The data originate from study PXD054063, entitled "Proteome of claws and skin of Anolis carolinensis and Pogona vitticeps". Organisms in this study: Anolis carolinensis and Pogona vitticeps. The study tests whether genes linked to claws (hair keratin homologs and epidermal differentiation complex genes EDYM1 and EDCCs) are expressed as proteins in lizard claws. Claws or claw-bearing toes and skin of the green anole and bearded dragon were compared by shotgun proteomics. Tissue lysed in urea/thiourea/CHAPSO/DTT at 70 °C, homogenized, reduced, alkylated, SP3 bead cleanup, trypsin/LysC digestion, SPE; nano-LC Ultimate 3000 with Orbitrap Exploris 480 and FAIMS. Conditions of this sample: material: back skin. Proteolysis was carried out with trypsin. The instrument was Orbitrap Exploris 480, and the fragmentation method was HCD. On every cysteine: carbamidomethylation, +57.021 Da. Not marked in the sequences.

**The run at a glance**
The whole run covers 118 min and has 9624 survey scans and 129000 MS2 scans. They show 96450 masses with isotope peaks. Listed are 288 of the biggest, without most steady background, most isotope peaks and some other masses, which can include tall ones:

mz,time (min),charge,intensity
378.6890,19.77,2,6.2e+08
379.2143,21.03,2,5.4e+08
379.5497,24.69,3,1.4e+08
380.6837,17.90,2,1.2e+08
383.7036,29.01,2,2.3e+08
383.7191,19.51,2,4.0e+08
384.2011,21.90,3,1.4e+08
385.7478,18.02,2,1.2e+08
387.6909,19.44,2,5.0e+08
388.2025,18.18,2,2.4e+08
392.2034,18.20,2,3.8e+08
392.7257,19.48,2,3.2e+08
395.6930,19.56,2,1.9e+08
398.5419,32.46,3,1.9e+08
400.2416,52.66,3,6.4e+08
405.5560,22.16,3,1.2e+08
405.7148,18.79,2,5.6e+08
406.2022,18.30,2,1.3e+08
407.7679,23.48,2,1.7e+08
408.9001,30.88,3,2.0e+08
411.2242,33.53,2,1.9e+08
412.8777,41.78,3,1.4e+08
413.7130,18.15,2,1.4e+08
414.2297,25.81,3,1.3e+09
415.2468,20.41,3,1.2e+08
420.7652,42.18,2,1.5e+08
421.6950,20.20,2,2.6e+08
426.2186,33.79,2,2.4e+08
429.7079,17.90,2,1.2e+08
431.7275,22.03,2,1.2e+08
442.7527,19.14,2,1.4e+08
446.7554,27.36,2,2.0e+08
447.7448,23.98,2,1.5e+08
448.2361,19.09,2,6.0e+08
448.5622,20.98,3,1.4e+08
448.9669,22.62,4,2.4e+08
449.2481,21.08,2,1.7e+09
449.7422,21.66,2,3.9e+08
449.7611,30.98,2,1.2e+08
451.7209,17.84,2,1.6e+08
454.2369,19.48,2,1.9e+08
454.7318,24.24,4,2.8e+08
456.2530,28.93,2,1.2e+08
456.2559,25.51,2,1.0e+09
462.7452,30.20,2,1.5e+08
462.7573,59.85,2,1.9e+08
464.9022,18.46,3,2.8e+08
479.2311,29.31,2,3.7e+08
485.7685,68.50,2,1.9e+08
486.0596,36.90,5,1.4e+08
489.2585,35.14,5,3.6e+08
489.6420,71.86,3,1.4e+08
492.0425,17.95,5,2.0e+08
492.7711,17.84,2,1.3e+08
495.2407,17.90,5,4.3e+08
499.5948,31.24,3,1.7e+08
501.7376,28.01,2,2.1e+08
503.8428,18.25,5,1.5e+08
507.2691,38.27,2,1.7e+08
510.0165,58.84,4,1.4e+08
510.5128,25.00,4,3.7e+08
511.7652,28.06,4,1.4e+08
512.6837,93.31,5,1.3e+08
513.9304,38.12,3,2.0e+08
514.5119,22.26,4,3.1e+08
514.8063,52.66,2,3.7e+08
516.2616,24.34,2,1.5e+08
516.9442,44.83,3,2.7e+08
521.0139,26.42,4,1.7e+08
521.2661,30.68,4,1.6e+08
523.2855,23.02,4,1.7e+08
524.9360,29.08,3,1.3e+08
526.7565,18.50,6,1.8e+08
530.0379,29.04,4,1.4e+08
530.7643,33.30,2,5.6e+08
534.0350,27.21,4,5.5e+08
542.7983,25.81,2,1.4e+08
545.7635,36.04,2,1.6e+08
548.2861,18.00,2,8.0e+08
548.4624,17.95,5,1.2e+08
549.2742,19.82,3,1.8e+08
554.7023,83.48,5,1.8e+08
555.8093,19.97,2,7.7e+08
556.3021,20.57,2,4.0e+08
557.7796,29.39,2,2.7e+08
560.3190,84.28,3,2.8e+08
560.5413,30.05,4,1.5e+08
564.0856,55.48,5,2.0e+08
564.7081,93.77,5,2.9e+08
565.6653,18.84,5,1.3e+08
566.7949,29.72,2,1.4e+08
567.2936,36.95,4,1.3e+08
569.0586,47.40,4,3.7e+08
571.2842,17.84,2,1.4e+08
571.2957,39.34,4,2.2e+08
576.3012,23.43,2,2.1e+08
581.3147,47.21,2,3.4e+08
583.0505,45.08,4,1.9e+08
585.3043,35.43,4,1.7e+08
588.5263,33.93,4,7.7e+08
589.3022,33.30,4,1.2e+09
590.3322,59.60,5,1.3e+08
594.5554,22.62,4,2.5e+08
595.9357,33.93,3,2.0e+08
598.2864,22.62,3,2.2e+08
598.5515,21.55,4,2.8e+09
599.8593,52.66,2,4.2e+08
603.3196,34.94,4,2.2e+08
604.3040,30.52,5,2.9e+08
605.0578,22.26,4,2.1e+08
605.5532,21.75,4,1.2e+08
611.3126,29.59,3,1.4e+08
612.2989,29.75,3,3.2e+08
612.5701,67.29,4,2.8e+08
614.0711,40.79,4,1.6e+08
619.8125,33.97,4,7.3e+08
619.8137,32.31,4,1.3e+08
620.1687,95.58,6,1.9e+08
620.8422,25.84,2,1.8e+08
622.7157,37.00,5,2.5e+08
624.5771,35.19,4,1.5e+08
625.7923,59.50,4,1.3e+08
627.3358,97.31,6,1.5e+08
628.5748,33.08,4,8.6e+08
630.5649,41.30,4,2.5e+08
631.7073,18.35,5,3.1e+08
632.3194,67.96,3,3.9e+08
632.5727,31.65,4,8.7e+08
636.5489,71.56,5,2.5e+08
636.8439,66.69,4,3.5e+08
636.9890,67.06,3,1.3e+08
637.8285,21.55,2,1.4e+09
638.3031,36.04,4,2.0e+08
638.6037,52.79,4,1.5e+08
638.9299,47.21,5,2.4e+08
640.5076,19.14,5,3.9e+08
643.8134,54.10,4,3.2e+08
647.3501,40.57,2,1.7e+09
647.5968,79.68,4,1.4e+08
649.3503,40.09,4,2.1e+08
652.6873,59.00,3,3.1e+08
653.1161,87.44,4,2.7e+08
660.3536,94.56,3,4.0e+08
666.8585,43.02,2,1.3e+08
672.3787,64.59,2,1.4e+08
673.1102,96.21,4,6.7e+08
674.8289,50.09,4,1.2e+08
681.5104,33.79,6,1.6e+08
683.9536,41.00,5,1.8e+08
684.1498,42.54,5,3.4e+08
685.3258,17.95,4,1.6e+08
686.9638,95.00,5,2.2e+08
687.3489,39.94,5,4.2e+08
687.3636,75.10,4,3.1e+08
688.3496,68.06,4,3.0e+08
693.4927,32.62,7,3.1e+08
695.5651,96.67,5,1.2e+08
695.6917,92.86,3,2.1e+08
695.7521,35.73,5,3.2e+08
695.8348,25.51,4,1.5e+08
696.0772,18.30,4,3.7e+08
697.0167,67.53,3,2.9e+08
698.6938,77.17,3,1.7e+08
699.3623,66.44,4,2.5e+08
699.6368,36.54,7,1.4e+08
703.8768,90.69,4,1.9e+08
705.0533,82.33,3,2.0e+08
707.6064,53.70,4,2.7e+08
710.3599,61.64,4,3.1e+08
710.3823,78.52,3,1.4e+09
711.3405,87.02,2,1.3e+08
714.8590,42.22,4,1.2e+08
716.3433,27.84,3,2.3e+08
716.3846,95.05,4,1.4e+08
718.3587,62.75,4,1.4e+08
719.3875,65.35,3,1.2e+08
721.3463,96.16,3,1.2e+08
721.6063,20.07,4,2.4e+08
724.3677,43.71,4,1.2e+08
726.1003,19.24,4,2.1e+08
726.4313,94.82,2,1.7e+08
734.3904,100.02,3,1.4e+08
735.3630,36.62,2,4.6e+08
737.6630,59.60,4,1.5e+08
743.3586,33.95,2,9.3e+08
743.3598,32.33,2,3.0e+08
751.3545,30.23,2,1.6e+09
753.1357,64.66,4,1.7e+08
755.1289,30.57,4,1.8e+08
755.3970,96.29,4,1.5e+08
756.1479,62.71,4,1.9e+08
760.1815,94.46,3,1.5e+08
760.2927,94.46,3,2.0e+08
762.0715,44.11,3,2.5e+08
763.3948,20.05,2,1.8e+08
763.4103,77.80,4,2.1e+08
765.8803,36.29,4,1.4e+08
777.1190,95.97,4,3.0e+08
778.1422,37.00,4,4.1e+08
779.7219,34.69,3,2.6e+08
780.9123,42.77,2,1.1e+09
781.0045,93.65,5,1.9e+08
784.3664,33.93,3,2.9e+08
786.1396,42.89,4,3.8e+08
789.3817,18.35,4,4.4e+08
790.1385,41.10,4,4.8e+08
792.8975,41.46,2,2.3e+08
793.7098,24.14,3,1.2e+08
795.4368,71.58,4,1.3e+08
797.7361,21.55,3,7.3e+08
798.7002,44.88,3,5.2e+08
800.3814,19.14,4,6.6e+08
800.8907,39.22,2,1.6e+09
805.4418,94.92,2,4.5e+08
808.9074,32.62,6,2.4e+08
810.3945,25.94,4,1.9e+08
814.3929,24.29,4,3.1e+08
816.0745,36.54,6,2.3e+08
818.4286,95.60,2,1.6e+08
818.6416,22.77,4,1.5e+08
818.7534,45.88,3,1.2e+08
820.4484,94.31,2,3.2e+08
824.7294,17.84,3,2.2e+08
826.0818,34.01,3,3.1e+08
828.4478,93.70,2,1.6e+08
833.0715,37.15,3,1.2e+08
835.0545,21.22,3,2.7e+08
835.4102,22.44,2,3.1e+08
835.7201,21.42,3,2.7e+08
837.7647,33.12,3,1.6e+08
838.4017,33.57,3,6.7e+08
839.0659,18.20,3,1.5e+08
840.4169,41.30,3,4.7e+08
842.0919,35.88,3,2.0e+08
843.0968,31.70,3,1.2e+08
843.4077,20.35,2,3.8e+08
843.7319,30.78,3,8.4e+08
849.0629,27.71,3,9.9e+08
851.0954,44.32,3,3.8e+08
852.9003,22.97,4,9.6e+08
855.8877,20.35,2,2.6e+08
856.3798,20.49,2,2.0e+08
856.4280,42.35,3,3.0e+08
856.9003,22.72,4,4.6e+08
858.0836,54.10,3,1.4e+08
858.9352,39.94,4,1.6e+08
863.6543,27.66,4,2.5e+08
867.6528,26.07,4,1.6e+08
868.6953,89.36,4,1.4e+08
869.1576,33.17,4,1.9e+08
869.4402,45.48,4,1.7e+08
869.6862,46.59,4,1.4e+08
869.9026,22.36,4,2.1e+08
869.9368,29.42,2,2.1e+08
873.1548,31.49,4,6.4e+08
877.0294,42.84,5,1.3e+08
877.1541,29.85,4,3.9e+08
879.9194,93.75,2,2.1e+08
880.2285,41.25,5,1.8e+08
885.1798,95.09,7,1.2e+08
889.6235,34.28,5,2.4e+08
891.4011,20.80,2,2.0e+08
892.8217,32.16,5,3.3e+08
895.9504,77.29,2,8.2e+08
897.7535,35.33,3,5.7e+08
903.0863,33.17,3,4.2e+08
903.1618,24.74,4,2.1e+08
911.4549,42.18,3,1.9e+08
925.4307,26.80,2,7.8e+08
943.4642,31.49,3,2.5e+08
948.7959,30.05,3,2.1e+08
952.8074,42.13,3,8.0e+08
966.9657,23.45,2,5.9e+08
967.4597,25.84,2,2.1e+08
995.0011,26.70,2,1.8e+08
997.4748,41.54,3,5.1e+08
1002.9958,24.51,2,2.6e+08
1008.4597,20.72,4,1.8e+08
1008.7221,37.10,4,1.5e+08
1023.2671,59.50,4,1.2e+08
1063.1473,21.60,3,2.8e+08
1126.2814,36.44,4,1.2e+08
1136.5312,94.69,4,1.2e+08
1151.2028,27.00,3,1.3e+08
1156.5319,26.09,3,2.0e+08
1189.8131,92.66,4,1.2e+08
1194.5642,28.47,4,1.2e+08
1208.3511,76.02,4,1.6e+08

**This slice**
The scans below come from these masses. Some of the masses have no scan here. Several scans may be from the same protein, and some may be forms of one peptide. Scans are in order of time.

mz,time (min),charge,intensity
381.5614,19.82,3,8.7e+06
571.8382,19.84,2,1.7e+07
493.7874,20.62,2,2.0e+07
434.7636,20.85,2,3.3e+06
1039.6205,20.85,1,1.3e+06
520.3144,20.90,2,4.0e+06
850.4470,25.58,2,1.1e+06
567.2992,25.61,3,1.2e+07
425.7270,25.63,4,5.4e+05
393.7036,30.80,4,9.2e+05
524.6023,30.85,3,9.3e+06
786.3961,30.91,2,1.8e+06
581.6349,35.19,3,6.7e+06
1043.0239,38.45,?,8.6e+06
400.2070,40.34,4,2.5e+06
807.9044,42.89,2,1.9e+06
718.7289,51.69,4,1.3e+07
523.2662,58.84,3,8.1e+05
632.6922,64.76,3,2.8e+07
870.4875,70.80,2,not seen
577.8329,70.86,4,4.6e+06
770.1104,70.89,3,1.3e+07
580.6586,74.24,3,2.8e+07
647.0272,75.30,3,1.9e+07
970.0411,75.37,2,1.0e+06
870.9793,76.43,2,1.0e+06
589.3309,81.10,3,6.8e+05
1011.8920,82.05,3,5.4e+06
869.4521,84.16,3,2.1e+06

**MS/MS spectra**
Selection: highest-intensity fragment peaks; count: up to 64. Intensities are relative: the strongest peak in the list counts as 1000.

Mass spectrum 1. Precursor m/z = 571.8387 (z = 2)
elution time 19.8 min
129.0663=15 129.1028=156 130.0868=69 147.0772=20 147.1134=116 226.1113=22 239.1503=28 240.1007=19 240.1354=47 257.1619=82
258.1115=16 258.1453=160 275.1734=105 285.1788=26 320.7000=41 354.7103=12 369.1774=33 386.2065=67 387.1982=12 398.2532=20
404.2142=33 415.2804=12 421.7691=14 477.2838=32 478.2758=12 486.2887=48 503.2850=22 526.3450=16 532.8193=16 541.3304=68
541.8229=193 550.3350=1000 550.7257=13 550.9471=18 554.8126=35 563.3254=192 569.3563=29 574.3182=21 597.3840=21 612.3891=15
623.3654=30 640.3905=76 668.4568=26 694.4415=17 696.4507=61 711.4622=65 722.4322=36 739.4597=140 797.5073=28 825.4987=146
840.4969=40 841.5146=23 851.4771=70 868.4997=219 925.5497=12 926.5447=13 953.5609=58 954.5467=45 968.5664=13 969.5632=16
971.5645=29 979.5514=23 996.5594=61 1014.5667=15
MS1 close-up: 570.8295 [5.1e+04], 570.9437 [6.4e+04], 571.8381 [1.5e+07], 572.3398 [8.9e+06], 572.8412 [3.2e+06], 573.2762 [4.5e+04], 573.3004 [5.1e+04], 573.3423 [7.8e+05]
Leading candidate: RIQK(carb)AVEQK
Conf.: very likely
Protein: Beta-enolase (ENO3, A0ABM5EJR9)
Ion assignments:
- b7, 868.4997
- precursor-NH3++, 563.3254
- y2-NH3, 258.1453
- y1-H2O, 129.1028
- b6, 739.4597
- y1, 147.1134
- y2, 275.1734
- y2-H2O, 257.1619
- b5, 640.3905
- b7-NH3, 851.4771
- y1-NH3, 130.0868
- y3-H2O, 386.2065
- a6, 711.4622
- b8, 996.5594
- b5++, 320.7000
- b6-NH3, 722.4322
- y3, 404.2142
- b5-NH3, 623.3654
- b4, 569.3563
- b4++, 285.1788
- b8-NH3, 979.5514
- y4, 503.2850
- y5, 574.3182
- b3, 398.2532
- y8-H2O, 968.5664

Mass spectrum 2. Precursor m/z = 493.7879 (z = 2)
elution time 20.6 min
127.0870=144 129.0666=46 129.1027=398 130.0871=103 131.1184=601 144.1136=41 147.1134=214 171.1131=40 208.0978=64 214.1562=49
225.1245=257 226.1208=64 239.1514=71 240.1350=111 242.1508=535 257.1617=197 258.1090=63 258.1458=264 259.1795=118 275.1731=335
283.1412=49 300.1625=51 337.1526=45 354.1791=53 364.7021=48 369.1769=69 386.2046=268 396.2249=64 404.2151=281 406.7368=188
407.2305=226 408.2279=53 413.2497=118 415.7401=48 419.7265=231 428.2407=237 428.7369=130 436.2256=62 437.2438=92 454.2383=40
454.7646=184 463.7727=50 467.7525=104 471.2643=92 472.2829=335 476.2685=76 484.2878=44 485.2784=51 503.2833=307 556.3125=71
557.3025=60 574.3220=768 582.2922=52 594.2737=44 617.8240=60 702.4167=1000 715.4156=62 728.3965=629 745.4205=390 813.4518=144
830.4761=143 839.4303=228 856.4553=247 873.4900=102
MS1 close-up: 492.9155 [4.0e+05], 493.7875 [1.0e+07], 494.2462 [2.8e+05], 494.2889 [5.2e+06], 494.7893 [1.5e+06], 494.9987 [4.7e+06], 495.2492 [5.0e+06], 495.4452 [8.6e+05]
Against scan 1, this peptide measures about 156.10 Da lighter. Recurring here: scan 1's y1, y2, y3, y4 and y5. Moved by the same mass: that scan's b3 to 242.1508 (b2 here), b4 to 413.2497 (b3 here), b5 to 484.2878 (b4 here).
Leading candidate: IQK(carb)AVEQK
Conf.: very likely
Protein: Beta-enolase (ENO3, A0ABM5EJR9)
Ion assignments:
- y5, 574.3220
- y6-NH3, 728.3965
- b2, 242.1508
- y1-H2O, 129.1027
- y6, 745.4205
- y2, 275.1731
- y4, 503.2833
- y3, 404.2151
- y3-H2O, 386.2046
- y2-NH3, 258.1458
- b2-NH3, 225.1245
- y7-NH3, 856.4553
- y7-H2O++, 428.2407
- y1, 147.1134
- y2-H2O, 257.1617
- b3, 413.2497
- y1-NH3, 130.0871
- y7, 873.4900
- y7++, 437.2438
- y5-H2O, 556.3125
- b3-NH3, 396.2249
- int(EQ), 258.1090
- precursor-NH3++, 485.2784
- a2, 214.1562
- y6-NH3++, 364.7021
- b4, 484.2878
- int(AV), 171.1131

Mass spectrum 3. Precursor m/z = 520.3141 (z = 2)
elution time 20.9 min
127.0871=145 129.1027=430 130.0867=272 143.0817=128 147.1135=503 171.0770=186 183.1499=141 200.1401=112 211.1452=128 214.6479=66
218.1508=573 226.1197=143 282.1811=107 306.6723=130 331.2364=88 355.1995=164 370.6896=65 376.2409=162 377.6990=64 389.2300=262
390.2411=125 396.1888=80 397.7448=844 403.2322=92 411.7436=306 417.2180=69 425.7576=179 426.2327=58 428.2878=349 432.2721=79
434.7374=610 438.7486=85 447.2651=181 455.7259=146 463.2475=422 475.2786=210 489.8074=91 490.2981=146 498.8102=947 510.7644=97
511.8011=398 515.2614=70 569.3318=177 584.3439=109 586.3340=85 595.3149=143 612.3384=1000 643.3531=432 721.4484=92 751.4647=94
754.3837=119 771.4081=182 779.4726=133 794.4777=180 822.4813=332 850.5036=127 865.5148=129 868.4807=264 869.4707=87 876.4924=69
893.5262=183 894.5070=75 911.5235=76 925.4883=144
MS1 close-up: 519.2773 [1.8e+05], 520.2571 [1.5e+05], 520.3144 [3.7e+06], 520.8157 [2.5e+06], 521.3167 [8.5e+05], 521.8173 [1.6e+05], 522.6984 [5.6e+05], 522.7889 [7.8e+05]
Leading candidate: K(carb)FRHPLAK
Conf.: very likely
Protein: Beta-enolase (ENO3, A0ABM5EJR9)
Ion assignments:
- b4, 612.3384
- y2, 218.1508
- y1, 147.1135
- y1-H2O, 129.1027
- precursor-NH3++, 511.8011
- y4, 428.2878
- b6, 822.4813
- b6++, 411.7436
- y1-NH3, 130.0867
- b3, 475.2786
- b7++, 447.2651
- a6, 794.4777
- b5++, 355.1995
- b4-NH3, 595.3149
- b4++, 306.6723
- y2-H2O, 200.1401
- a4, 584.3439
- int(PLA), 282.1811
- b6-NH3++, 403.2322
- y6, 721.4484
- y3, 331.2364
- b7-NH3++, 438.7486
- b7-NH3, 876.4924
- y4++, 214.6479

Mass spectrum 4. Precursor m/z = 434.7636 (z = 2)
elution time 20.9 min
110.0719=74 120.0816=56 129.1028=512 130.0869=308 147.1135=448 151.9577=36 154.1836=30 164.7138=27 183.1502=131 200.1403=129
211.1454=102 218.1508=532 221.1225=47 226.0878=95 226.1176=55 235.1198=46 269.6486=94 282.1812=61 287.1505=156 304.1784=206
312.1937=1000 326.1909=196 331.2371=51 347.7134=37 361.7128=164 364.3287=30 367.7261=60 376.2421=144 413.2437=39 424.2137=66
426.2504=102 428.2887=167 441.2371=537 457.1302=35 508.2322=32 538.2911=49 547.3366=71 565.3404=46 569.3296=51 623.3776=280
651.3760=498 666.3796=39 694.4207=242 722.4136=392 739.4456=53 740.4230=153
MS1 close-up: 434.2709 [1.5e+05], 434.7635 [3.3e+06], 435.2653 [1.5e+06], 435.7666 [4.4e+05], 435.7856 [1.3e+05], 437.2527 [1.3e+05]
Compared with scan 3, the neutral mass is about 171.10 Da lighter. Recurring here: that scan's y1, y2, y3 and y4. Shifted by that mass, divided by the ion's charge: that scan's b3 to 304.1784 (b2 here), b4 to 441.2371 (b3 here), b5++ to 269.6486 (b4++ here), b6 to 651.3760 (b5 here), b6++ to 326.1909 (b5++ here).
Leading candidate: FRHPLAK
Conf.: near certain
Protein: Beta-enolase (ENO3, A0ABM5EJR9)
Ion assignments:
- b3, 441.2371
- y2, 218.1508
- y1-H2O, 129.1028
- b5, 651.3760
- y1, 147.1135
- b6, 722.4136
- y1-NH3, 130.0869
- a5, 623.3776
- a6, 694.4207
- b2, 304.1784
- b5++, 326.1909
- y4, 428.2887
- b6++, 361.7128
- b2-NH3, 287.1505
- int(PL-CO), 183.1502
- y2-H2O, 200.1403
- int(PL), 211.1454
- precursor-NH3++, 426.2504
- b4++, 269.6486
- immonium H, 110.0719
- b3-NH3, 424.2137
- int(PLA), 282.1812
- immonium F, 120.0816
- y3, 331.2371
- b4, 538.2911
- int(HP), 235.1198
- a3, 413.2437

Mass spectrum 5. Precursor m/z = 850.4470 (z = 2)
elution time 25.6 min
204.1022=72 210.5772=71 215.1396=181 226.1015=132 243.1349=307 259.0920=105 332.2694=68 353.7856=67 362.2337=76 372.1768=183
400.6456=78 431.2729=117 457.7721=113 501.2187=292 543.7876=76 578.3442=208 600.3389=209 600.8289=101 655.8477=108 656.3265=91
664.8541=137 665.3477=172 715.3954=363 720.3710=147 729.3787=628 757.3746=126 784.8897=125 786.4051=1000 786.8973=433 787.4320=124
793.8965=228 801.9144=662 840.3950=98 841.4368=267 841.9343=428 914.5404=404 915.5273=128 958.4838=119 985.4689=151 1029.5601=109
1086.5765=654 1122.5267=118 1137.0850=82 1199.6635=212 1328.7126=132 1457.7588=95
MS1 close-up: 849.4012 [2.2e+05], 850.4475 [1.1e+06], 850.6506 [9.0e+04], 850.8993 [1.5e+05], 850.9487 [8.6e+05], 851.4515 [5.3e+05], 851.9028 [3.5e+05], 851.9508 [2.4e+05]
Leading candidate: IEEELGDKAHFAGRK
Conf.: near certain
Protein: Beta-enolase (ENO3, A0ABM5EJR9)
Ion assignments:
- y10, 1086.5765
- y13++, 729.3787
- precursor-NH3++, 841.9343
- y8, 914.5404
- y6, 715.3954
- b2, 243.1349
- b4, 501.2187
- precursor-H2O++, 841.4368
- y14++, 793.8965
- y11, 1199.6635
- y11++, 600.3389
- y5, 578.3442
- b3, 372.1768
- a2, 215.1396
- b9, 985.4689
- y13-H2O++, 720.3710
- y12++, 664.8541
- y12, 1328.7126
- y14-H2O++, 784.8897
- b10, 1122.5267
- y4, 431.2729
- y8++, 457.7721
- y9, 1029.5601
- y12-H2O++, 655.8477
- int(EE), 259.0920
- y13, 1457.7588
- y10++, 543.7876

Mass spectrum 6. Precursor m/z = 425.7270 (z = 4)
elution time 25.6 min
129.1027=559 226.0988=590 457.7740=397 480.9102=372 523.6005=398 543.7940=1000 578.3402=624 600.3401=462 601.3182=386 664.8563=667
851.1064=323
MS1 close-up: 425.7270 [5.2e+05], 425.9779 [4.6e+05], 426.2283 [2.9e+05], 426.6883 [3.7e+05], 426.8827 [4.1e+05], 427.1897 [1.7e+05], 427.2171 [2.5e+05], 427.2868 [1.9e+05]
The same neutral mass as scan 5, in a different charge state and at about the same time. Recurring here: scan 5's y5, y8++, y10++, y11++ and y12++.
Leading candidate: IEEELGDKAHFAGRK
Conf.: very likely
Protein: Beta-enolase (ENO3, A0ABM5EJR9)
Ion assignments:
- y10++, 543.7940
- y12++, 664.8563
- y5, 578.3402
- y1-H2O, 129.1027
- y11++, 600.3401
- y8++, 457.7740

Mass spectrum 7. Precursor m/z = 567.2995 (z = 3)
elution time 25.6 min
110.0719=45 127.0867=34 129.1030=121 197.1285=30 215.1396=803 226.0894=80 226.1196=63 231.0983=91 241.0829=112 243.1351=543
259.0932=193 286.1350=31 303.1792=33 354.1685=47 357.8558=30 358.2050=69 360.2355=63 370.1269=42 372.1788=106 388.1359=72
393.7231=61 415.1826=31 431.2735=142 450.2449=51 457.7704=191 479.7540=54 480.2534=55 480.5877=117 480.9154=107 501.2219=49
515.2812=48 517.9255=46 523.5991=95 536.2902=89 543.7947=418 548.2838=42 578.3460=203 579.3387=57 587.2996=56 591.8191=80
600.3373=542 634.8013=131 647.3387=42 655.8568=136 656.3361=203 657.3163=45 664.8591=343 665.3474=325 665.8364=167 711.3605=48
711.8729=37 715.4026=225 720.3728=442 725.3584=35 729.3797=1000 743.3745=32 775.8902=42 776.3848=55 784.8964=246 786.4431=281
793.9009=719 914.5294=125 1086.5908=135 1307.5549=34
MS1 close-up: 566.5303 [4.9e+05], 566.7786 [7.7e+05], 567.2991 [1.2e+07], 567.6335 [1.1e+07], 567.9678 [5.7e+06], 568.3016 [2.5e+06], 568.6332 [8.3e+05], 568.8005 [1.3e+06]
Same neutral mass as scan 6, at another charge and at about the same time. The peaks in common include that scan's y5, y8++, y10++, y11++ and y12++.
Leading candidate: IEEELGDKAHFAGRK
Conf.: near certain
Protein: Beta-enolase (ENO3, A0ABM5EJR9)
Ion assignments:
- y13++, 729.3797
- a2, 215.1396
- y14++, 793.9009
- b2, 243.1351
- y11++, 600.3373
- y13-H2O++, 720.3728
- y10++, 543.7947
- y12++, 664.8591
- y7, 786.4431
- y14-H2O++, 784.8964
- y6, 715.4026
- y5, 578.3460
- int(EE), 259.0932
- y8++, 457.7704
- y4, 431.2735
- y12-H2O++, 655.8568
- y10, 1086.5908
- y8, 914.5294
- y1-H2O, 129.1030
- int(EE-H2O), 241.0829
- b3, 372.1788
- int(EE-CO), 231.0983
- y11-NH3++, 591.8191
- int(EEE), 388.1359
- y6++, 358.2050
- y3, 360.2355
- y7++, 393.7231
- b4, 501.2219
- y9++, 515.2812
- b3-H2O, 354.1685
- immonium H, 110.0719
- int(EEE-H2O), 370.1269
- int(ELGD), 415.1826

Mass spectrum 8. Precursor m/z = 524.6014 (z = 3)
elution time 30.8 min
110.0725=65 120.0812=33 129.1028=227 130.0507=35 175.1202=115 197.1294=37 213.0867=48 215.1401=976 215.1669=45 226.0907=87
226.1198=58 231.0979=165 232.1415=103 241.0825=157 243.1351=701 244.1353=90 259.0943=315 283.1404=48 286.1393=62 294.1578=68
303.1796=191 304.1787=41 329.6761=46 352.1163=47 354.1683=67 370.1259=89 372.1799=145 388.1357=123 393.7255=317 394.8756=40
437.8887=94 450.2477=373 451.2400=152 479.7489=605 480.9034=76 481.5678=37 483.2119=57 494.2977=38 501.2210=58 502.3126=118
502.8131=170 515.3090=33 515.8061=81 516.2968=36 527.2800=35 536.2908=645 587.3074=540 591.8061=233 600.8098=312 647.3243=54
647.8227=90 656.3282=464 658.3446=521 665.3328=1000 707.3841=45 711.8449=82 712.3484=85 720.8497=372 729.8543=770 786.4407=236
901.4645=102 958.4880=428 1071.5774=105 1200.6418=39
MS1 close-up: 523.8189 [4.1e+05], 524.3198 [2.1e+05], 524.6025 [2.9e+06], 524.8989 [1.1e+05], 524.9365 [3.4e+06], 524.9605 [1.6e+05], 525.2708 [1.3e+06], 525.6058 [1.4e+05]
Relative to scan 7, the neutral mass is about 128.09 Da lighter. The peaks in common include scan 7's b2, b3 and b4. Moved by the same mass, divided by the ion's charge: that scan's y3 to 232.1415 (y2 here), y4 to 303.1796 (y3 here), y5 to 450.2477 (y4 here), y6 to 587.3074 (y5 here), y6++ to 294.1578 (y5++ here).
Leading candidate: IEEELGDKAHFAGR
Conf.: near certain
Protein: Beta-enolase (ENO3, A0ABM5EJR9)
Ion assignments:
- y12++, 665.3328
- a2, 215.1401
- y13++, 729.8543
- b2, 243.1351
- y10++, 536.2908
- y9++, 479.7489
- y5, 587.3074
- y6, 658.3446
- y12-H2O++, 656.3282
- y9, 958.4880
- y4, 450.2477
- y13-H2O++, 720.8497
- y7++, 393.7255
- int(EE), 259.0943
- y11++, 600.8098
- y7, 786.4407
- y11-H2O++, 591.8061
- y3, 303.1796
- int(EE-CO), 231.0979
- int(EE-H2O), 241.0825
- y8++, 451.2400
- b3, 372.1799
- int(EEE), 388.1357
- y1, 175.1202
- y10, 1071.5774
- y2, 232.1415
- y8, 901.4645
- int(EEE-H2O), 370.1259
- y5++, 294.1578
- b3-H2O, 354.1683
- immonium H, 110.0725
- int(LGD), 286.1393
- b4, 501.2210
- b4-H2O, 483.2119
- y6++, 329.6761
- y10-H2O++, 527.2800
- immonium F, 120.0812

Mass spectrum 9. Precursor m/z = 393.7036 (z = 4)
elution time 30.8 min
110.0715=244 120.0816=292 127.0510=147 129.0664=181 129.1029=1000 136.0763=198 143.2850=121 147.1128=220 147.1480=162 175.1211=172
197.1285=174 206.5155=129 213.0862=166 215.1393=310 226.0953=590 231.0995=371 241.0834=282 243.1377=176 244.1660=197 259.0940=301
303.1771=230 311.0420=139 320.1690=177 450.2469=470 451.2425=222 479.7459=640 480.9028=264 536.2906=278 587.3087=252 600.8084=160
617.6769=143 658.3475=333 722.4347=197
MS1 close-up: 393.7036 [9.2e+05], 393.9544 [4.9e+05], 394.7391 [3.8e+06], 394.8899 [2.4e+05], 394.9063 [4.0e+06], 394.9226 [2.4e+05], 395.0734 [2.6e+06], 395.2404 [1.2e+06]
Same neutral mass as scan 8, in a different charge state and at about the same time. Shared peaks include scan 8's y3, y4, y5, y6, y8++, y9++, y10++ and y11++.
Leading candidate: IEEELGDKAHFAGR
Conf.: near certain
Protein: Beta-enolase (ENO3, A0ABM5EJR9)
Ion assignments:
- y9++, 479.7459
- y4, 450.2469
- int(EE-CO), 231.0995
- y6, 658.3475
- a2, 215.1393
- int(EE), 259.0940
- immonium F, 120.0816
- int(EE-H2O), 241.0834
- y10++, 536.2906
- y5, 587.3087
- immonium H, 110.0715
- y3, 303.1771
- y8++, 451.2425
- int(AG), 129.0664
- y9+++, 320.1690
- b2, 243.1377
- y1, 175.1211
- y11++, 600.8084

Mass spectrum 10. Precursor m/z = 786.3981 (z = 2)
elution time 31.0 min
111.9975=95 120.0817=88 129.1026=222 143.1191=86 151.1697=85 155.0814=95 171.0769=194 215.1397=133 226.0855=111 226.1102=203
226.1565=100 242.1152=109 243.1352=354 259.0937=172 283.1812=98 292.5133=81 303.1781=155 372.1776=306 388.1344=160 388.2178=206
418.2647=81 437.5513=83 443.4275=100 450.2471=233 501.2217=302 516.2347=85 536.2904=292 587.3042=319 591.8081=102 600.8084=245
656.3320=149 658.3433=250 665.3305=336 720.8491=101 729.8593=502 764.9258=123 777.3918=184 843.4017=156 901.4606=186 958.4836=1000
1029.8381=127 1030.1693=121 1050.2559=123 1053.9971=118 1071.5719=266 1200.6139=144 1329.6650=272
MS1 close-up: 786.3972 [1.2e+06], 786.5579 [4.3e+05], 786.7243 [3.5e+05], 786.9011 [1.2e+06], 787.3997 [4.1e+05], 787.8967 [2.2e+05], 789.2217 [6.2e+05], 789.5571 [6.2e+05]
Same neutral mass as scan 8, at another charge and at about the same time. Shared peaks include scan 8's y6, y8, y9, y10, y10++, y11++, y12++ and y13++.
Leading candidate: IEEELGDKAHFAGR
Conf.: near certain
Protein: Beta-enolase (ENO3, A0ABM5EJR9)
Ion assignments:
- y9, 958.4836
- y13++, 729.8593
- b2, 243.1352
- y12++, 665.3305
- y5, 587.3042
- b3, 372.1776
- b4, 501.2217
- y10++, 536.2904
- y12, 1329.6650
- y10, 1071.5719
- y6, 658.3433
- y11++, 600.8084
- y4, 450.2471
- y8, 901.4606
- precursor-H2O++, 777.3918
- int(EE), 259.0937
- int(EEE), 388.1344
- y3, 303.1781
- y12-H2O++, 656.3320
- y11, 1200.6139
- a2, 215.1397
- y11-H2O++, 591.8081
- y13-H2O++, 720.8491
- immonium F, 120.0817

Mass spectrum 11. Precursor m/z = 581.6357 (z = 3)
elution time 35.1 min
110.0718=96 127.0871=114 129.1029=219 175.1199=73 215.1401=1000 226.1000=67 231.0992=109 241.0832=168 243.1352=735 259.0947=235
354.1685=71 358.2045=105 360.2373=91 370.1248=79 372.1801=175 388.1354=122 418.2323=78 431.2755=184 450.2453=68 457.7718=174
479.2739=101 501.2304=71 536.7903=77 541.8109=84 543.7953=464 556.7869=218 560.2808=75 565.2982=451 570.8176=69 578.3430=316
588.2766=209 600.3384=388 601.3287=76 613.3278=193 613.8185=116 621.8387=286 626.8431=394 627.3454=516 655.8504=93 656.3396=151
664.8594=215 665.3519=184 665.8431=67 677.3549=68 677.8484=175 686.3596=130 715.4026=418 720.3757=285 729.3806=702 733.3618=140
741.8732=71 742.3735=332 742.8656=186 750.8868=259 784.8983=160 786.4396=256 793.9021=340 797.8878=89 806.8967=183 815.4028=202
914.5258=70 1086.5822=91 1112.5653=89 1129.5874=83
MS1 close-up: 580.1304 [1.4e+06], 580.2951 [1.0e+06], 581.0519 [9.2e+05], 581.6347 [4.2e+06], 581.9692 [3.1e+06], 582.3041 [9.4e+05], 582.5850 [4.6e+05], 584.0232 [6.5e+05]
Compared with scan 5, this peptide measures about 43.01 Da heavier. Shared peaks include scan 5's b2, b3, y4, y5 and y6. Shifted by that mass, divided by the ion's charge: scan 5's y8++ to 479.2739, y10 to 1129.5874, y10++ to 565.2982, y11++ to 621.8387, y12++ to 686.3596.
Leading candidate: IEEELGDK(carb)AHFAGRK
Conf.: very likely
Protein: Beta-enolase (ENO3, A0ABM5EJR9)
Ion assignments:
- a2, 215.1401
- b2, 243.1352
- y10++, 565.2982
- y6, 715.4026
- y13-NH3++, 742.3735
- y5, 578.3430
- y11++, 621.8387
- y13++, 750.8868
- y7, 786.4396
- int(EE), 259.0947
- y1-H2O, 129.1029
- y10-NH3++, 556.7869
- y14++, 815.4028
- y11-NH3++, 613.3278
- y4, 431.2755
- y14-NH3++, 806.8967
- b3, 372.1801
- y12-NH3++, 677.8484
- int(EE-H2O), 241.0832
- y12++, 686.3596
- int(EEE), 388.1354
- int(EE-CO), 231.0992
- y6++, 358.2045
- y8++, 479.2739
- immonium H, 110.0718
- y3, 360.2373
- y10-NH3, 1112.5653
- y10, 1129.5874
- int(EEE-H2O), 370.1248
- y9++, 536.7903
- y13-H2O++, 741.8732
- b3-H2O, 354.1685
- y12-H2O++, 677.3549

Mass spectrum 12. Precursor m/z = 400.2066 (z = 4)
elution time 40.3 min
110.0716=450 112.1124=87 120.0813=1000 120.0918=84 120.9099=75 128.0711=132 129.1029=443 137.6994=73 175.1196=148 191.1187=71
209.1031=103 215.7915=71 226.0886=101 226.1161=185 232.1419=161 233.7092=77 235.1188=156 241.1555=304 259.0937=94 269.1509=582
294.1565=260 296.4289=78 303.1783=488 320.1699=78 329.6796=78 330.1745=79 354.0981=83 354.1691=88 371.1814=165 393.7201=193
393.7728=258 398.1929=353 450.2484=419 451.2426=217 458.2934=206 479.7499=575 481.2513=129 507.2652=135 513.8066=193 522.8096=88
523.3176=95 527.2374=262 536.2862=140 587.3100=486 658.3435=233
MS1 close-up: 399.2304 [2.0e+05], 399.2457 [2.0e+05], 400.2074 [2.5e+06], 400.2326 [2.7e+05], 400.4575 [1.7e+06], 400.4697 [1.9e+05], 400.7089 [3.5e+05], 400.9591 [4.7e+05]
Relative to scan 9, the neutral mass is about 26.01 Da heavier. Shared peaks include that scan's y3, y4, y5, y6, y8++, y9++, y9+++ and y10++. Shifted by that mass: that scan's b2 to 269.1509.
Leading candidate: (+26)-IEEELGDKAHFAGR
Conf.: very likely
Protein: Beta-enolase (ENO3, A0ABM5EJR9)
Ion assignments:
- immonium F, 120.0813
- b2, 269.1509
- y9++, 479.7499
- y3, 303.1783
- y5, 587.3100
- immonium H, 110.0716
- y4, 450.2484
- b3, 398.1929
- a2, 241.1555
- b4, 527.2374
- y5++, 294.1565
- y6, 658.3435
- y8++, 451.2426
- y7++, 393.7201
- y2, 232.1419
- y1, 175.1196
- y10++, 536.2862
- int(AH), 209.1031
- int(EE), 259.0937
- a1, 112.1124
- y9+++, 320.1699
- y6++, 329.6796

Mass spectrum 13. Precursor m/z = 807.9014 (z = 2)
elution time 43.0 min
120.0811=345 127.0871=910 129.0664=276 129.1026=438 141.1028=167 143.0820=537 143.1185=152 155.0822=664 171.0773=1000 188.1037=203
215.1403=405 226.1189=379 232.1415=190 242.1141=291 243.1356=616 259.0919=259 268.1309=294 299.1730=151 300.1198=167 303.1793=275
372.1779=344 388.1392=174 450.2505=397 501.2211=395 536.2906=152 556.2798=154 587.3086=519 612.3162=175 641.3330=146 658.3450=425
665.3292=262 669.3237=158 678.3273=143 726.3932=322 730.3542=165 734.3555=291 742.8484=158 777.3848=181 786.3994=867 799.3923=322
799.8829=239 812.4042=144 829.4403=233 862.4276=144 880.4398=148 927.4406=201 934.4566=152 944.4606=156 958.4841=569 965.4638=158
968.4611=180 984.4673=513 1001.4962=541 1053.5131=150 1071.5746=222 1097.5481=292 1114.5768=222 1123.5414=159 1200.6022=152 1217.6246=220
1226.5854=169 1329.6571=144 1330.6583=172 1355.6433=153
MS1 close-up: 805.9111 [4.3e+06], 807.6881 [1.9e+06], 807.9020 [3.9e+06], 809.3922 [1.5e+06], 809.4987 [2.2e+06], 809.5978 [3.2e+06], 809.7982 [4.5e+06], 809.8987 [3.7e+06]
Against scan 9, the neutral mass is about 43.00 Da heavier. Shared peaks include that scan's b2, y3, y4, y5 and y6.
Leading candidate: IEEELGDK(carb)AHFAGR
Conf.: very likely
Protein: Beta-enolase (ENO3, A0ABM5EJR9)
Ion assignments:
- b2, 243.1356
- y9, 1001.4962
- y5, 587.3086
- y9-NH3, 984.4673
- y6, 658.3450
- a2, 215.1403
- y4, 450.2505
- b4, 501.2211
- immonium F, 120.0811
- b3, 372.1779
- precursor-NH3++, 799.3923
- y10-NH3, 1097.5481
- y3, 303.1793
- y7, 829.4403
- y10, 1114.5768
- y8-NH3, 927.4406
- y2, 232.1415
- int(EEE), 388.1392
- y13-NH3++, 742.8484
- y12-NH3, 1355.6433
- y12-NH3++, 678.3273

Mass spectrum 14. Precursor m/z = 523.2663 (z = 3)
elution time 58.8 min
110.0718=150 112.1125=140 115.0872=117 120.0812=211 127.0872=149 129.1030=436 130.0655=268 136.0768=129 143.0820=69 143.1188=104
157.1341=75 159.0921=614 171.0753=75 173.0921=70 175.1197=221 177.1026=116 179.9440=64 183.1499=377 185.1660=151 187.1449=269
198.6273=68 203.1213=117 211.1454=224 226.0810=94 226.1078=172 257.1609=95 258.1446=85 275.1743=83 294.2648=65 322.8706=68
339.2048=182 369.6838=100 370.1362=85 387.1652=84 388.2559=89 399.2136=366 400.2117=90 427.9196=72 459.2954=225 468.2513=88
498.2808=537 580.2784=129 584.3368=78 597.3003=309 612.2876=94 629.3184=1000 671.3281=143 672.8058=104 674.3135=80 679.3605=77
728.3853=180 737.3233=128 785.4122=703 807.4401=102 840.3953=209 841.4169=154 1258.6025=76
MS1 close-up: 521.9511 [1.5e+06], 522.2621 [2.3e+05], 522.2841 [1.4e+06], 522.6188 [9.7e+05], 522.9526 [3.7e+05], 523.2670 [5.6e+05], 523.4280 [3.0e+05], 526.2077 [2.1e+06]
Leading candidate: (+26)-LAQSNGWGVMVSHR
Conf.: very likely
Protein: Beta-enolase (ENO3, A0ABM5EJR9)
Ion assignments:
- y5, 629.3184
- y7, 785.4122
- immonium W, 159.0921
- y4, 498.2808
- a2, 183.1499
- y3, 399.2136
- b6, 597.3003
- b2, 211.1454
- y1, 175.1197
- b8, 840.3953
- b3, 339.2048
- y6, 728.3853
- immonium H, 110.0718
- a1, 112.1125
- b6-NH3, 580.2784
- y5-NH3, 612.2876
- int(QSNG), 387.1652

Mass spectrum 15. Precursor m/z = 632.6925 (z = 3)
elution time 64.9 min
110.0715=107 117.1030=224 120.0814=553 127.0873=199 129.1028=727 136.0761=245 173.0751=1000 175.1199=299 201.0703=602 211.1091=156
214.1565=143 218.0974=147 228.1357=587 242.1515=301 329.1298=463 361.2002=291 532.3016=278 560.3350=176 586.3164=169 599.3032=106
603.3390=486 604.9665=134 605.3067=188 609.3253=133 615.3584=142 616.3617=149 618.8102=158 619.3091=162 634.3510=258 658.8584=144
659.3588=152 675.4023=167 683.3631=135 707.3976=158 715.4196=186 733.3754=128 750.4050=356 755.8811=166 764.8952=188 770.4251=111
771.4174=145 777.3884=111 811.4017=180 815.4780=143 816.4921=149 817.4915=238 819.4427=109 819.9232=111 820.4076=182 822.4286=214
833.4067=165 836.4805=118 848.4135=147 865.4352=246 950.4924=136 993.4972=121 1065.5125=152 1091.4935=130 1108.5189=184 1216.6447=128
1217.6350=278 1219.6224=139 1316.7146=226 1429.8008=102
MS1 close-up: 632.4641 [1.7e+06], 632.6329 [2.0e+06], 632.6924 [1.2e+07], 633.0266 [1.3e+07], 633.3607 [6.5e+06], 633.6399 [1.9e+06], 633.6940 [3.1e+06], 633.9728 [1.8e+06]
Leading candidate: VQIQIVGDDLTVTNPKR
Conf.: very likely
Protein: Beta-enolase (ENO3, A0ABM5EJR9)
Ion assignments:
- b2, 228.1357
- y1, 175.1199
- b2-NH3, 211.1091
- y7, 815.4780
- y5, 615.3584
- b9-H2O, 950.4924
- y11-H2O++, 599.3032

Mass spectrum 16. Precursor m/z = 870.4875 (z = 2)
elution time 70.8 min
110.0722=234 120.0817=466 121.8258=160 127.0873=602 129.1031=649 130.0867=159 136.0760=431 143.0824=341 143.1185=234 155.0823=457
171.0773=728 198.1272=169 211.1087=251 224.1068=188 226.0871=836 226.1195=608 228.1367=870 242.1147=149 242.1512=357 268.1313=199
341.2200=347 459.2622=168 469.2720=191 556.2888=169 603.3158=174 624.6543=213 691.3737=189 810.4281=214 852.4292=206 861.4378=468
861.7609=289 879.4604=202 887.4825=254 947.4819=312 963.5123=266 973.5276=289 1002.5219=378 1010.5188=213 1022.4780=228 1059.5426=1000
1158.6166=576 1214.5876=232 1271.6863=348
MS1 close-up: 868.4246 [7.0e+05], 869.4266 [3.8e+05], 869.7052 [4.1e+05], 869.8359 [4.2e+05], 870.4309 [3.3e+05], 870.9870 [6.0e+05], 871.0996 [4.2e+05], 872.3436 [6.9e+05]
Leading candidate: VQIQIVGDDLTVTNPK
Conf.: near certain
Protein: Beta-enolase (ENO3, A0ABM5EJR9)
Ion assignments:
- y10, 1059.5426
- b2, 228.1367
- y1-H2O, 129.1031
- y11, 1158.6166
- y9, 1002.5219
- y12, 1271.6863
- b3, 341.2200
- y8, 887.4825
- b2-NH3, 211.1087
- b4, 469.2720
- y13-H2O++, 691.3737
- y4, 459.2622
- y1-NH3, 130.0867

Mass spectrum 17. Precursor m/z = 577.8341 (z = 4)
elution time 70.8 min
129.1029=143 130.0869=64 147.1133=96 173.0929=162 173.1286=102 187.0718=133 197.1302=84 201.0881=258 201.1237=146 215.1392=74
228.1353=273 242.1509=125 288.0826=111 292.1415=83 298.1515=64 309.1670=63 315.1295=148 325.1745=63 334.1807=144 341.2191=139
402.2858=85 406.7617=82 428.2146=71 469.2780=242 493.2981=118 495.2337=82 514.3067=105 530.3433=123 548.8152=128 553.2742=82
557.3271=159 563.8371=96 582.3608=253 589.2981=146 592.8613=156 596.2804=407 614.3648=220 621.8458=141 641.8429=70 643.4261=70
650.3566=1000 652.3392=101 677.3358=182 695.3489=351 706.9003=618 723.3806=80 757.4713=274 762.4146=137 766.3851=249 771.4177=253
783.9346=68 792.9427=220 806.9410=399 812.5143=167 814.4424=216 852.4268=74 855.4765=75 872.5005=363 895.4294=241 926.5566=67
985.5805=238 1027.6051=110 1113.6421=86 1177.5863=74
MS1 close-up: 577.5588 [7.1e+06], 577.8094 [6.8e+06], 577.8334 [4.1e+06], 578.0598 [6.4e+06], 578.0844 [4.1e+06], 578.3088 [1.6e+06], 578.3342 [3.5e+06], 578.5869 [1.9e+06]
Compared with scan 16, the neutral mass is about 568.35 Da heavier. Recurring here: that scan's b2, b3 and b4. Moved by the same mass: scan 16's y4 to 1027.6051 (y8 here).
Leading candidate: VQIQIVGDDLTVTNPK(carb)RIQK
Conf.: likely
Protein: Beta-enolase (ENO3, A0ABM5EJR9), if the peptide is right
Ion assignments:
- b2, 228.1353
- b5, 582.3608
- b4, 469.2780
- y10++, 614.3648
- y14++, 814.4424
- y6, 812.5143
- y1-H2O, 129.1029
- b3, 341.2191
- int(GDD), 288.0826
- y8, 1027.6051
- y8++, 514.3067
- y1, 147.1133
- y9++, 563.8371
- y6++, 406.7617
- y7, 926.5566
- y1-NH3, 130.0869

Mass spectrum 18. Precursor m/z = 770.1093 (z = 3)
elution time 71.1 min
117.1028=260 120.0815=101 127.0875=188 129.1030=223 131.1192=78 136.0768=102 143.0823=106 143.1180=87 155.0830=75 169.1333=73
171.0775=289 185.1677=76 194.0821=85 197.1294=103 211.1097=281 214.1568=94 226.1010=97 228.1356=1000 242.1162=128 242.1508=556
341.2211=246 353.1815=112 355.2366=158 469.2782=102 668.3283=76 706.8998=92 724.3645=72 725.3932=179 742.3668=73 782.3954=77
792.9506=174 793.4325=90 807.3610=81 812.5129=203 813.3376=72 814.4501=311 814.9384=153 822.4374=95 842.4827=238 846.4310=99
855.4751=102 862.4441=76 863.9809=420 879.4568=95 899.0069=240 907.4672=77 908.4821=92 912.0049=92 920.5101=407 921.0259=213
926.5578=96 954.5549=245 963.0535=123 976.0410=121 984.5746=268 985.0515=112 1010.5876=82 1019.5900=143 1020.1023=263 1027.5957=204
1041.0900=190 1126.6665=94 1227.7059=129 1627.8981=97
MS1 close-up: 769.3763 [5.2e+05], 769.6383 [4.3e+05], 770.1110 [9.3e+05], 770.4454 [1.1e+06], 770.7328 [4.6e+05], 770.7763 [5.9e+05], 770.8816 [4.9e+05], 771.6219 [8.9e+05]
Against scan 15, this peptide measures about 412.25 Da heavier. Shared peaks include scan 15's b2. Moved by the same mass: that scan's y5 to 1027.5957 (y8 here), y7 to 1227.7059 (y10 here).
Leading candidate: VQIQIVGDDLTVTNPK(carb)RIQK
Conf.: very likely
Protein: Beta-enolase (ENO3, A0ABM5EJR9)
Ion assignments:
- b2, 228.1356
- y15++, 863.9809
- y16++, 920.5101
- y14++, 814.4501
- b2-NH3, 211.1097
- b3, 341.2211
- y1-H2O, 129.1030
- y8, 1027.5957
- y6, 812.5129
- y18++, 1041.0900
- int(IQI), 355.2366
- y10, 1227.7059
- y17-NH3++, 976.0410
- y15-NH3++, 855.4751
- b4, 469.2782
- y14, 1627.8981
- y7, 926.5578
- y9, 1126.6665
- y16-NH3++, 912.0049
- y8-NH3, 1010.5876

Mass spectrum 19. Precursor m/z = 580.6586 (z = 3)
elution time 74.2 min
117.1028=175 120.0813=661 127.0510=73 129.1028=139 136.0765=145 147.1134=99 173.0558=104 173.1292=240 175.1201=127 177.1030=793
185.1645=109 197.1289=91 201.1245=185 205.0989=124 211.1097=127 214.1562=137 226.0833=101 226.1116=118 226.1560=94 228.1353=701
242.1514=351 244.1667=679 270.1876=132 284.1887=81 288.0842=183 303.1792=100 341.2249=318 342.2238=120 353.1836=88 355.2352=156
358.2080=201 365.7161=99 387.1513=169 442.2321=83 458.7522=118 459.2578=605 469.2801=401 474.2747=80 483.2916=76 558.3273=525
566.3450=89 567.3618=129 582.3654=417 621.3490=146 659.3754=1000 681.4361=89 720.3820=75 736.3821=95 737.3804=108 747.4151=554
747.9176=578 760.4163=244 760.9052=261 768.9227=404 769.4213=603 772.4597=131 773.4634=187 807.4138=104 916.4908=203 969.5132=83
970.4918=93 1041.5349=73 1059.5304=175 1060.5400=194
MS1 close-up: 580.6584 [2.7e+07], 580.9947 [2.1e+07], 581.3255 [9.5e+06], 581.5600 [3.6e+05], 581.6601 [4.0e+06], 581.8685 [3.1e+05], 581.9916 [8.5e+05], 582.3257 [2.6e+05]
The same neutral mass as scan 16, at another charge, but 3 min later. Recurring here: that scan's b2, b4, y4 and y10.
Leading candidate: VQIQIVGDDLTVTNPK
Conf.: near certain
Protein: Beta-enolase (ENO3, A0ABM5EJR9)
Ion assignments:
- y6, 659.3754
- b2, 228.1353
- y2, 244.1667
- y4, 459.2578
- y14-H2O++, 747.9176
- y5, 558.3273
- b5, 582.3654
- b4, 469.2801
- int(QI), 242.1514
- int(TV-CO), 173.1292
- y3, 358.2080
- y10 isotope, 1060.5400
- int(TV), 201.1245
- int(GDD), 288.0842
- y10, 1059.5304
- int(VGDD), 387.1513
- int(IQI), 355.2352
- y1-H2O, 129.1028
- int(QI-CO), 214.1562
- y7, 772.4597
- b2-NH3, 211.1097
- int(GD), 173.0558
- y1, 147.1134
- y2-H2O, 226.1560
- b6, 681.4361
- y4-NH3, 442.2321
- int(QIQI), 483.2916
- y10-H2O, 1041.5349

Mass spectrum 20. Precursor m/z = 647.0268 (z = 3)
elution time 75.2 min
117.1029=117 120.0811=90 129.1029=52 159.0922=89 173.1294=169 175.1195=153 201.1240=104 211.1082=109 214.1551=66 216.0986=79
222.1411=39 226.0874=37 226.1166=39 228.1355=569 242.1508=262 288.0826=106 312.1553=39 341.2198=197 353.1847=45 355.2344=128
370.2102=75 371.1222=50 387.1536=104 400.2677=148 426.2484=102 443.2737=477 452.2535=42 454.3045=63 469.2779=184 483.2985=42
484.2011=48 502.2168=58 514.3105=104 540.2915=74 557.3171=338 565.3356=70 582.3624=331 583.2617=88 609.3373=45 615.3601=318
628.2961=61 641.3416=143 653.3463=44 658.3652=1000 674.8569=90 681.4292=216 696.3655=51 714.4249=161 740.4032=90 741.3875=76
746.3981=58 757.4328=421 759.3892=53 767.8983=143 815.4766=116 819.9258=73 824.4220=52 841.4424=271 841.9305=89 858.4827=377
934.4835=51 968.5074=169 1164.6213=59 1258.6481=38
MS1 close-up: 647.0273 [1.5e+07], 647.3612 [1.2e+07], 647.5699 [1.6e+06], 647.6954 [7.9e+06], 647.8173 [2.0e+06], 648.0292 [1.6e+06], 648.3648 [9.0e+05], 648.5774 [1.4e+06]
Compared with scan 15, the neutral mass is about 43.00 Da heavier. Recurring here: that scan's b2 and y1. Moved by the same mass: scan 15's y5 to 658.3652, y7 to 858.4827.
Leading candidate: VQIQIVGDDLTVTNPK(carb)R
Conf.: very likely
Protein: Beta-enolase (ENO3, A0ABM5EJR9)
Ion assignments:
- y5, 658.3652
- b2, 228.1355
- y3, 443.2737
- y6, 757.4328
- y7, 858.4827
- y4, 557.3171
- b5, 582.3624
- int(QI), 242.1508
- b6, 681.4292
- b3, 341.2198
- b4, 469.2779
- int(TV-CO), 173.1294
- b9, 968.5074
- y1, 175.1195
- int(IQI), 355.2344
- b2-NH3, 211.1082
- int(GDD), 288.0826
- int(VGDD), 387.1536
- int(TV), 201.1240
- y3-NH3, 426.2484
- y6-NH3, 740.4032
- int(TN), 216.0986
- int(QIQ), 370.2102
- y4-NH3, 540.2915
- b5-NH3, 565.3356
- int(QI-CO), 214.1551
- int(IQIV), 454.3045
- b11-H2O, 1164.6213
- b4-NH3, 452.2535
- y3++, 222.1411
- y11, 1258.6481

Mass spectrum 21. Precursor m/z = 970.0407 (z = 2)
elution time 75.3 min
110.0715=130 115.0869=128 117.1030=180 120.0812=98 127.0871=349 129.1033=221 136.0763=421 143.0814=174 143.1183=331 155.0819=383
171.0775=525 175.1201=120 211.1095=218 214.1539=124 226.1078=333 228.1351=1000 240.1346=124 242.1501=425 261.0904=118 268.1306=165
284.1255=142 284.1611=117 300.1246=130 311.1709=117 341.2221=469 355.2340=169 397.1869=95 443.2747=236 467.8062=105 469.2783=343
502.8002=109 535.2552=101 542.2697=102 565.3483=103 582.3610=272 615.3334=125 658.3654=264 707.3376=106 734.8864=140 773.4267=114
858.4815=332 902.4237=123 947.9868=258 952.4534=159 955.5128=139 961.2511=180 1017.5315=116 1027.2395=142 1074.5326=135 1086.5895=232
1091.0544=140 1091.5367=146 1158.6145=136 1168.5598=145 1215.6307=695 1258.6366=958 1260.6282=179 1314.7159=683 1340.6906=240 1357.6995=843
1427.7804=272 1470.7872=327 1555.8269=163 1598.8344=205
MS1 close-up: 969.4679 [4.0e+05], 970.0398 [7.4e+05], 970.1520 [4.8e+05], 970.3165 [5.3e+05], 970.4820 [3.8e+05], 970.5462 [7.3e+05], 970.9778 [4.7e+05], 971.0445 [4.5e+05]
Same neutral mass as scan 20, in a different charge state and at about the same time. Shared peaks include scan 20's b3, b4, b5, y1, y3, y5, y7 and y11.
Leading candidate: VQIQIVGDDLTVTNPK(carb)R
Conf.: very likely
Protein: Beta-enolase (ENO3, A0ABM5EJR9)
Ion assignments:
- b2, 228.1351
- y11, 1258.6366
- y12, 1357.6995
- b3, 341.2221
- b4, 469.2783
- y7, 858.4815
- y13, 1470.7872
- b5, 582.3610
- y5, 658.3654
- y12-NH3, 1340.6906
- y3, 443.2747
- y9, 1086.5895
- b2-NH3, 211.1095
- y14, 1598.8344
- int(IQI), 355.2340
- y1, 175.1201

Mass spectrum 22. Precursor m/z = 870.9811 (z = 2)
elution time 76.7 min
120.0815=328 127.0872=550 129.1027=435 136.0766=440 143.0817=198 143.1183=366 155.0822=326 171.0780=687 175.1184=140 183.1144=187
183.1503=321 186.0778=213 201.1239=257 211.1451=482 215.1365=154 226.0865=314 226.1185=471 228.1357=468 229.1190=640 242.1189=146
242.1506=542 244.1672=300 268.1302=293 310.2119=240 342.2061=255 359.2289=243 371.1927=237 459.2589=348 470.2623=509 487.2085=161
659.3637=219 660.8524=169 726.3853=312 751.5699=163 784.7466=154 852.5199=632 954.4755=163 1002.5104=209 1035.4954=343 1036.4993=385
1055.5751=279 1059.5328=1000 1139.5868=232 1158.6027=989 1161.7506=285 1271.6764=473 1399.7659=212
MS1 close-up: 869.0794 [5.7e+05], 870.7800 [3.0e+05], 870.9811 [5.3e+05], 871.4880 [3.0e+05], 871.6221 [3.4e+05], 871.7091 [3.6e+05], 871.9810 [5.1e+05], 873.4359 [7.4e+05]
Compared with scan 16, the neutral mass is about 0.99 Da heavier. Recurring here: scan 16's y4, y9, y10, y11 and y12. Shifted by that mass: that scan's b2 to 229.1190, b3 to 342.2061, b4 to 470.2623.
Leading candidate: VQ(deam)IQIVGDDLTVTNPK
Conf.: near certain
Protein: Beta-enolase (ENO3, A0ABM5EJR9)
Ion assignments:
- y10, 1059.5328
- y11, 1158.6027
- b2, 229.1190
- b4, 470.2623
- y12, 1271.6764
- y1-H2O, 129.1027
- y4, 459.2589
- y2, 244.1672
- a2, 201.1239
- b3, 342.2061
- int(Q(deam)IQ), 371.1927
- y6, 659.3637
- y13, 1399.7659
- y9, 1002.5104

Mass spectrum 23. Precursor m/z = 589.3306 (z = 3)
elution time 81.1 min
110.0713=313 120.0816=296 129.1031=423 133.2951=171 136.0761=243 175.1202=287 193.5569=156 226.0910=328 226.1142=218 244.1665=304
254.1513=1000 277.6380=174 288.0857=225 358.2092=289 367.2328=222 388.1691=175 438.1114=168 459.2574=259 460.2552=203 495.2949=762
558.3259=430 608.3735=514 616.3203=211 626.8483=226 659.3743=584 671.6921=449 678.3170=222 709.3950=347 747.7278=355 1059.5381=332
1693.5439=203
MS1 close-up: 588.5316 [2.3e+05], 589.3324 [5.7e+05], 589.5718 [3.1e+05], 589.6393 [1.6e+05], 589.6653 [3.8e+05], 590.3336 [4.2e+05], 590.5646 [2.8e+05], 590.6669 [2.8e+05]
Compared with scan 16, this peptide measures about 26.01 Da heavier. Recurring here: that scan's y4 and y10. Moved by the same mass: scan 16's b2 to 254.1513, b3 to 367.2328.
Leading candidate: (+26)-VQIQIVGDDLTVTNPK
Conf.: very likely
Protein: Beta-enolase (ENO3, A0ABM5EJR9)
Ion assignments:
- b2, 254.1513
- b4, 495.2949
- y6, 659.3743
- b5, 608.3735
- y5, 558.3259
- y1-H2O, 129.1031
- y10, 1059.5381
- y2, 244.1665
- y3, 358.2092
- y4, 459.2574
- int(GDD), 288.0857
- b3, 367.2328

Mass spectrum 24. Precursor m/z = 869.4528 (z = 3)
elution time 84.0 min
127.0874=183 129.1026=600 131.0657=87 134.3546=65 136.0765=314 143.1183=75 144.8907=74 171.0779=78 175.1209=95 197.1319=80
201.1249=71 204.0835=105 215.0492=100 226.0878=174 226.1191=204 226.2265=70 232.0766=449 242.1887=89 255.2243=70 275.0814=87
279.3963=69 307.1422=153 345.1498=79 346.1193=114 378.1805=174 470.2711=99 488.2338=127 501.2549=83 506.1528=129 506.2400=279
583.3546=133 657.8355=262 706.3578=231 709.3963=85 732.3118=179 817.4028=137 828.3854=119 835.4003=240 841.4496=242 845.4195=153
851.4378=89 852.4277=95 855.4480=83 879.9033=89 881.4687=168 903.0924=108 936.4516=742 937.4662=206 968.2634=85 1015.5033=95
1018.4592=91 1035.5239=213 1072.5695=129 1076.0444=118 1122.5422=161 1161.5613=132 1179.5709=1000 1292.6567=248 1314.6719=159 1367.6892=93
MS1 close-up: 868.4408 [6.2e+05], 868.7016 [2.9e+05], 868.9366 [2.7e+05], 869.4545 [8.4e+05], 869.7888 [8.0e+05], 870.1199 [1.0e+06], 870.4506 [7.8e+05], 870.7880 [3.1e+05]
Leading candidate: ACNCLLLKVNQIGSVTESLQACK
Conf.: toss-up
Lower-ranked matches: ACNCLLLKVNQIGSVTESIQACK, toss-up
Protein: Beta-enolase (ENO3, A0ABM5EJR9)
Ion assignments under the best match:
- y11, 1179.5709
- y8, 936.4516
- y1-H2O, 129.1026
- b2, 232.0766
- y4, 506.2400
- b11++, 657.8355
- y12, 1292.6567
- y7, 835.4003
- y6, 706.3578
- y9, 1035.5239
- b6, 732.3118
- y3, 378.1805
- y16++, 881.4687
- y10, 1122.5422
- b11, 1314.6719
- y2, 307.1422
- y15++, 817.4028
- y11-H2O, 1161.5613
- b4, 506.1528
- b9, 1072.5695
- y4-H2O, 488.2338
- b7-NH3, 828.3854
- b3, 346.1193
- a2, 204.0835
- int(KVNQ), 470.2711
- int(LK), 242.1887
- int(CN), 275.0814
- int(VT), 201.1249

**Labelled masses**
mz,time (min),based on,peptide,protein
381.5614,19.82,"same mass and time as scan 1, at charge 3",RIQK(carb)AVEQK,ENO3
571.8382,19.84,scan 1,RIQK(carb)AVEQK,ENO3
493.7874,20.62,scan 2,IQK(carb)AVEQK,ENO3
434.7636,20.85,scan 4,FRHPLAK,ENO3
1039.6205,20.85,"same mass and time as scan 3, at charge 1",K(carb)FRHPLAK,ENO3
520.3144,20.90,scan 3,K(carb)FRHPLAK,ENO3
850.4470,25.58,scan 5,IEEELGDKAHFAGRK,ENO3
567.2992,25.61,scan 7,IEEELGDKAHFAGRK,ENO3
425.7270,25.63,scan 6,IEEELGDKAHFAGRK,ENO3
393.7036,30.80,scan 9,IEEELGDKAHFAGR,ENO3
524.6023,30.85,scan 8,IEEELGDKAHFAGR,ENO3
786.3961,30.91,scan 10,IEEELGDKAHFAGR,ENO3
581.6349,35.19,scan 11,IEEELGDK(carb)AHFAGRK,ENO3
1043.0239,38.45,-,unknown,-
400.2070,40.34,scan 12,(+26)-IEEELGDKAHFAGR,ENO3
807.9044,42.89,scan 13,IEEELGDK(carb)AHFAGR,ENO3
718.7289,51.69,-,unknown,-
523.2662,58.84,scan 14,(+26)-LAQSNGWGVMVSHR,ENO3
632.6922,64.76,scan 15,VQIQIVGDDLTVTNPKR,ENO3
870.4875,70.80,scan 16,VQIQIVGDDLTVTNPK,ENO3
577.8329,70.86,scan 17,VQIQIVGDDLTVTNPK(carb)RIQK (uncertain),"ENO3, if the peptide is right"
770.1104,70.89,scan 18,VQIQIVGDDLTVTNPK(carb)RIQK,ENO3
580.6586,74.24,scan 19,VQIQIVGDDLTVTNPK,ENO3
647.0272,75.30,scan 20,VQIQIVGDDLTVTNPK(carb)R,ENO3
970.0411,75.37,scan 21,VQIQIVGDDLTVTNPK(carb)R,ENO3
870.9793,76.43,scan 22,VQ(deam)IQIVGDDLTVTNPK,ENO3
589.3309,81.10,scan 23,(+26)-VQIQIVGDDLTVTNPK,ENO3
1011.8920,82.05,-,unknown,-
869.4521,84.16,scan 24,ACNCLLLKVNQIGSVTESLQACK (I or L uncertain),ENO3

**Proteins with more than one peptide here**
- Scans 1, 2, 3, 4, 5, 6, 7, 8, 9, 10, 11, 12, 13, 14, 15, 16, 18, 19, 20, 21, 22, 23 and 24: 11 peptides of Beta-enolase (ENO3, A0ABM5EJR9). These scans cover residues 311-372 and 413-434 of its 434 residues. Scan 17 may belong here too.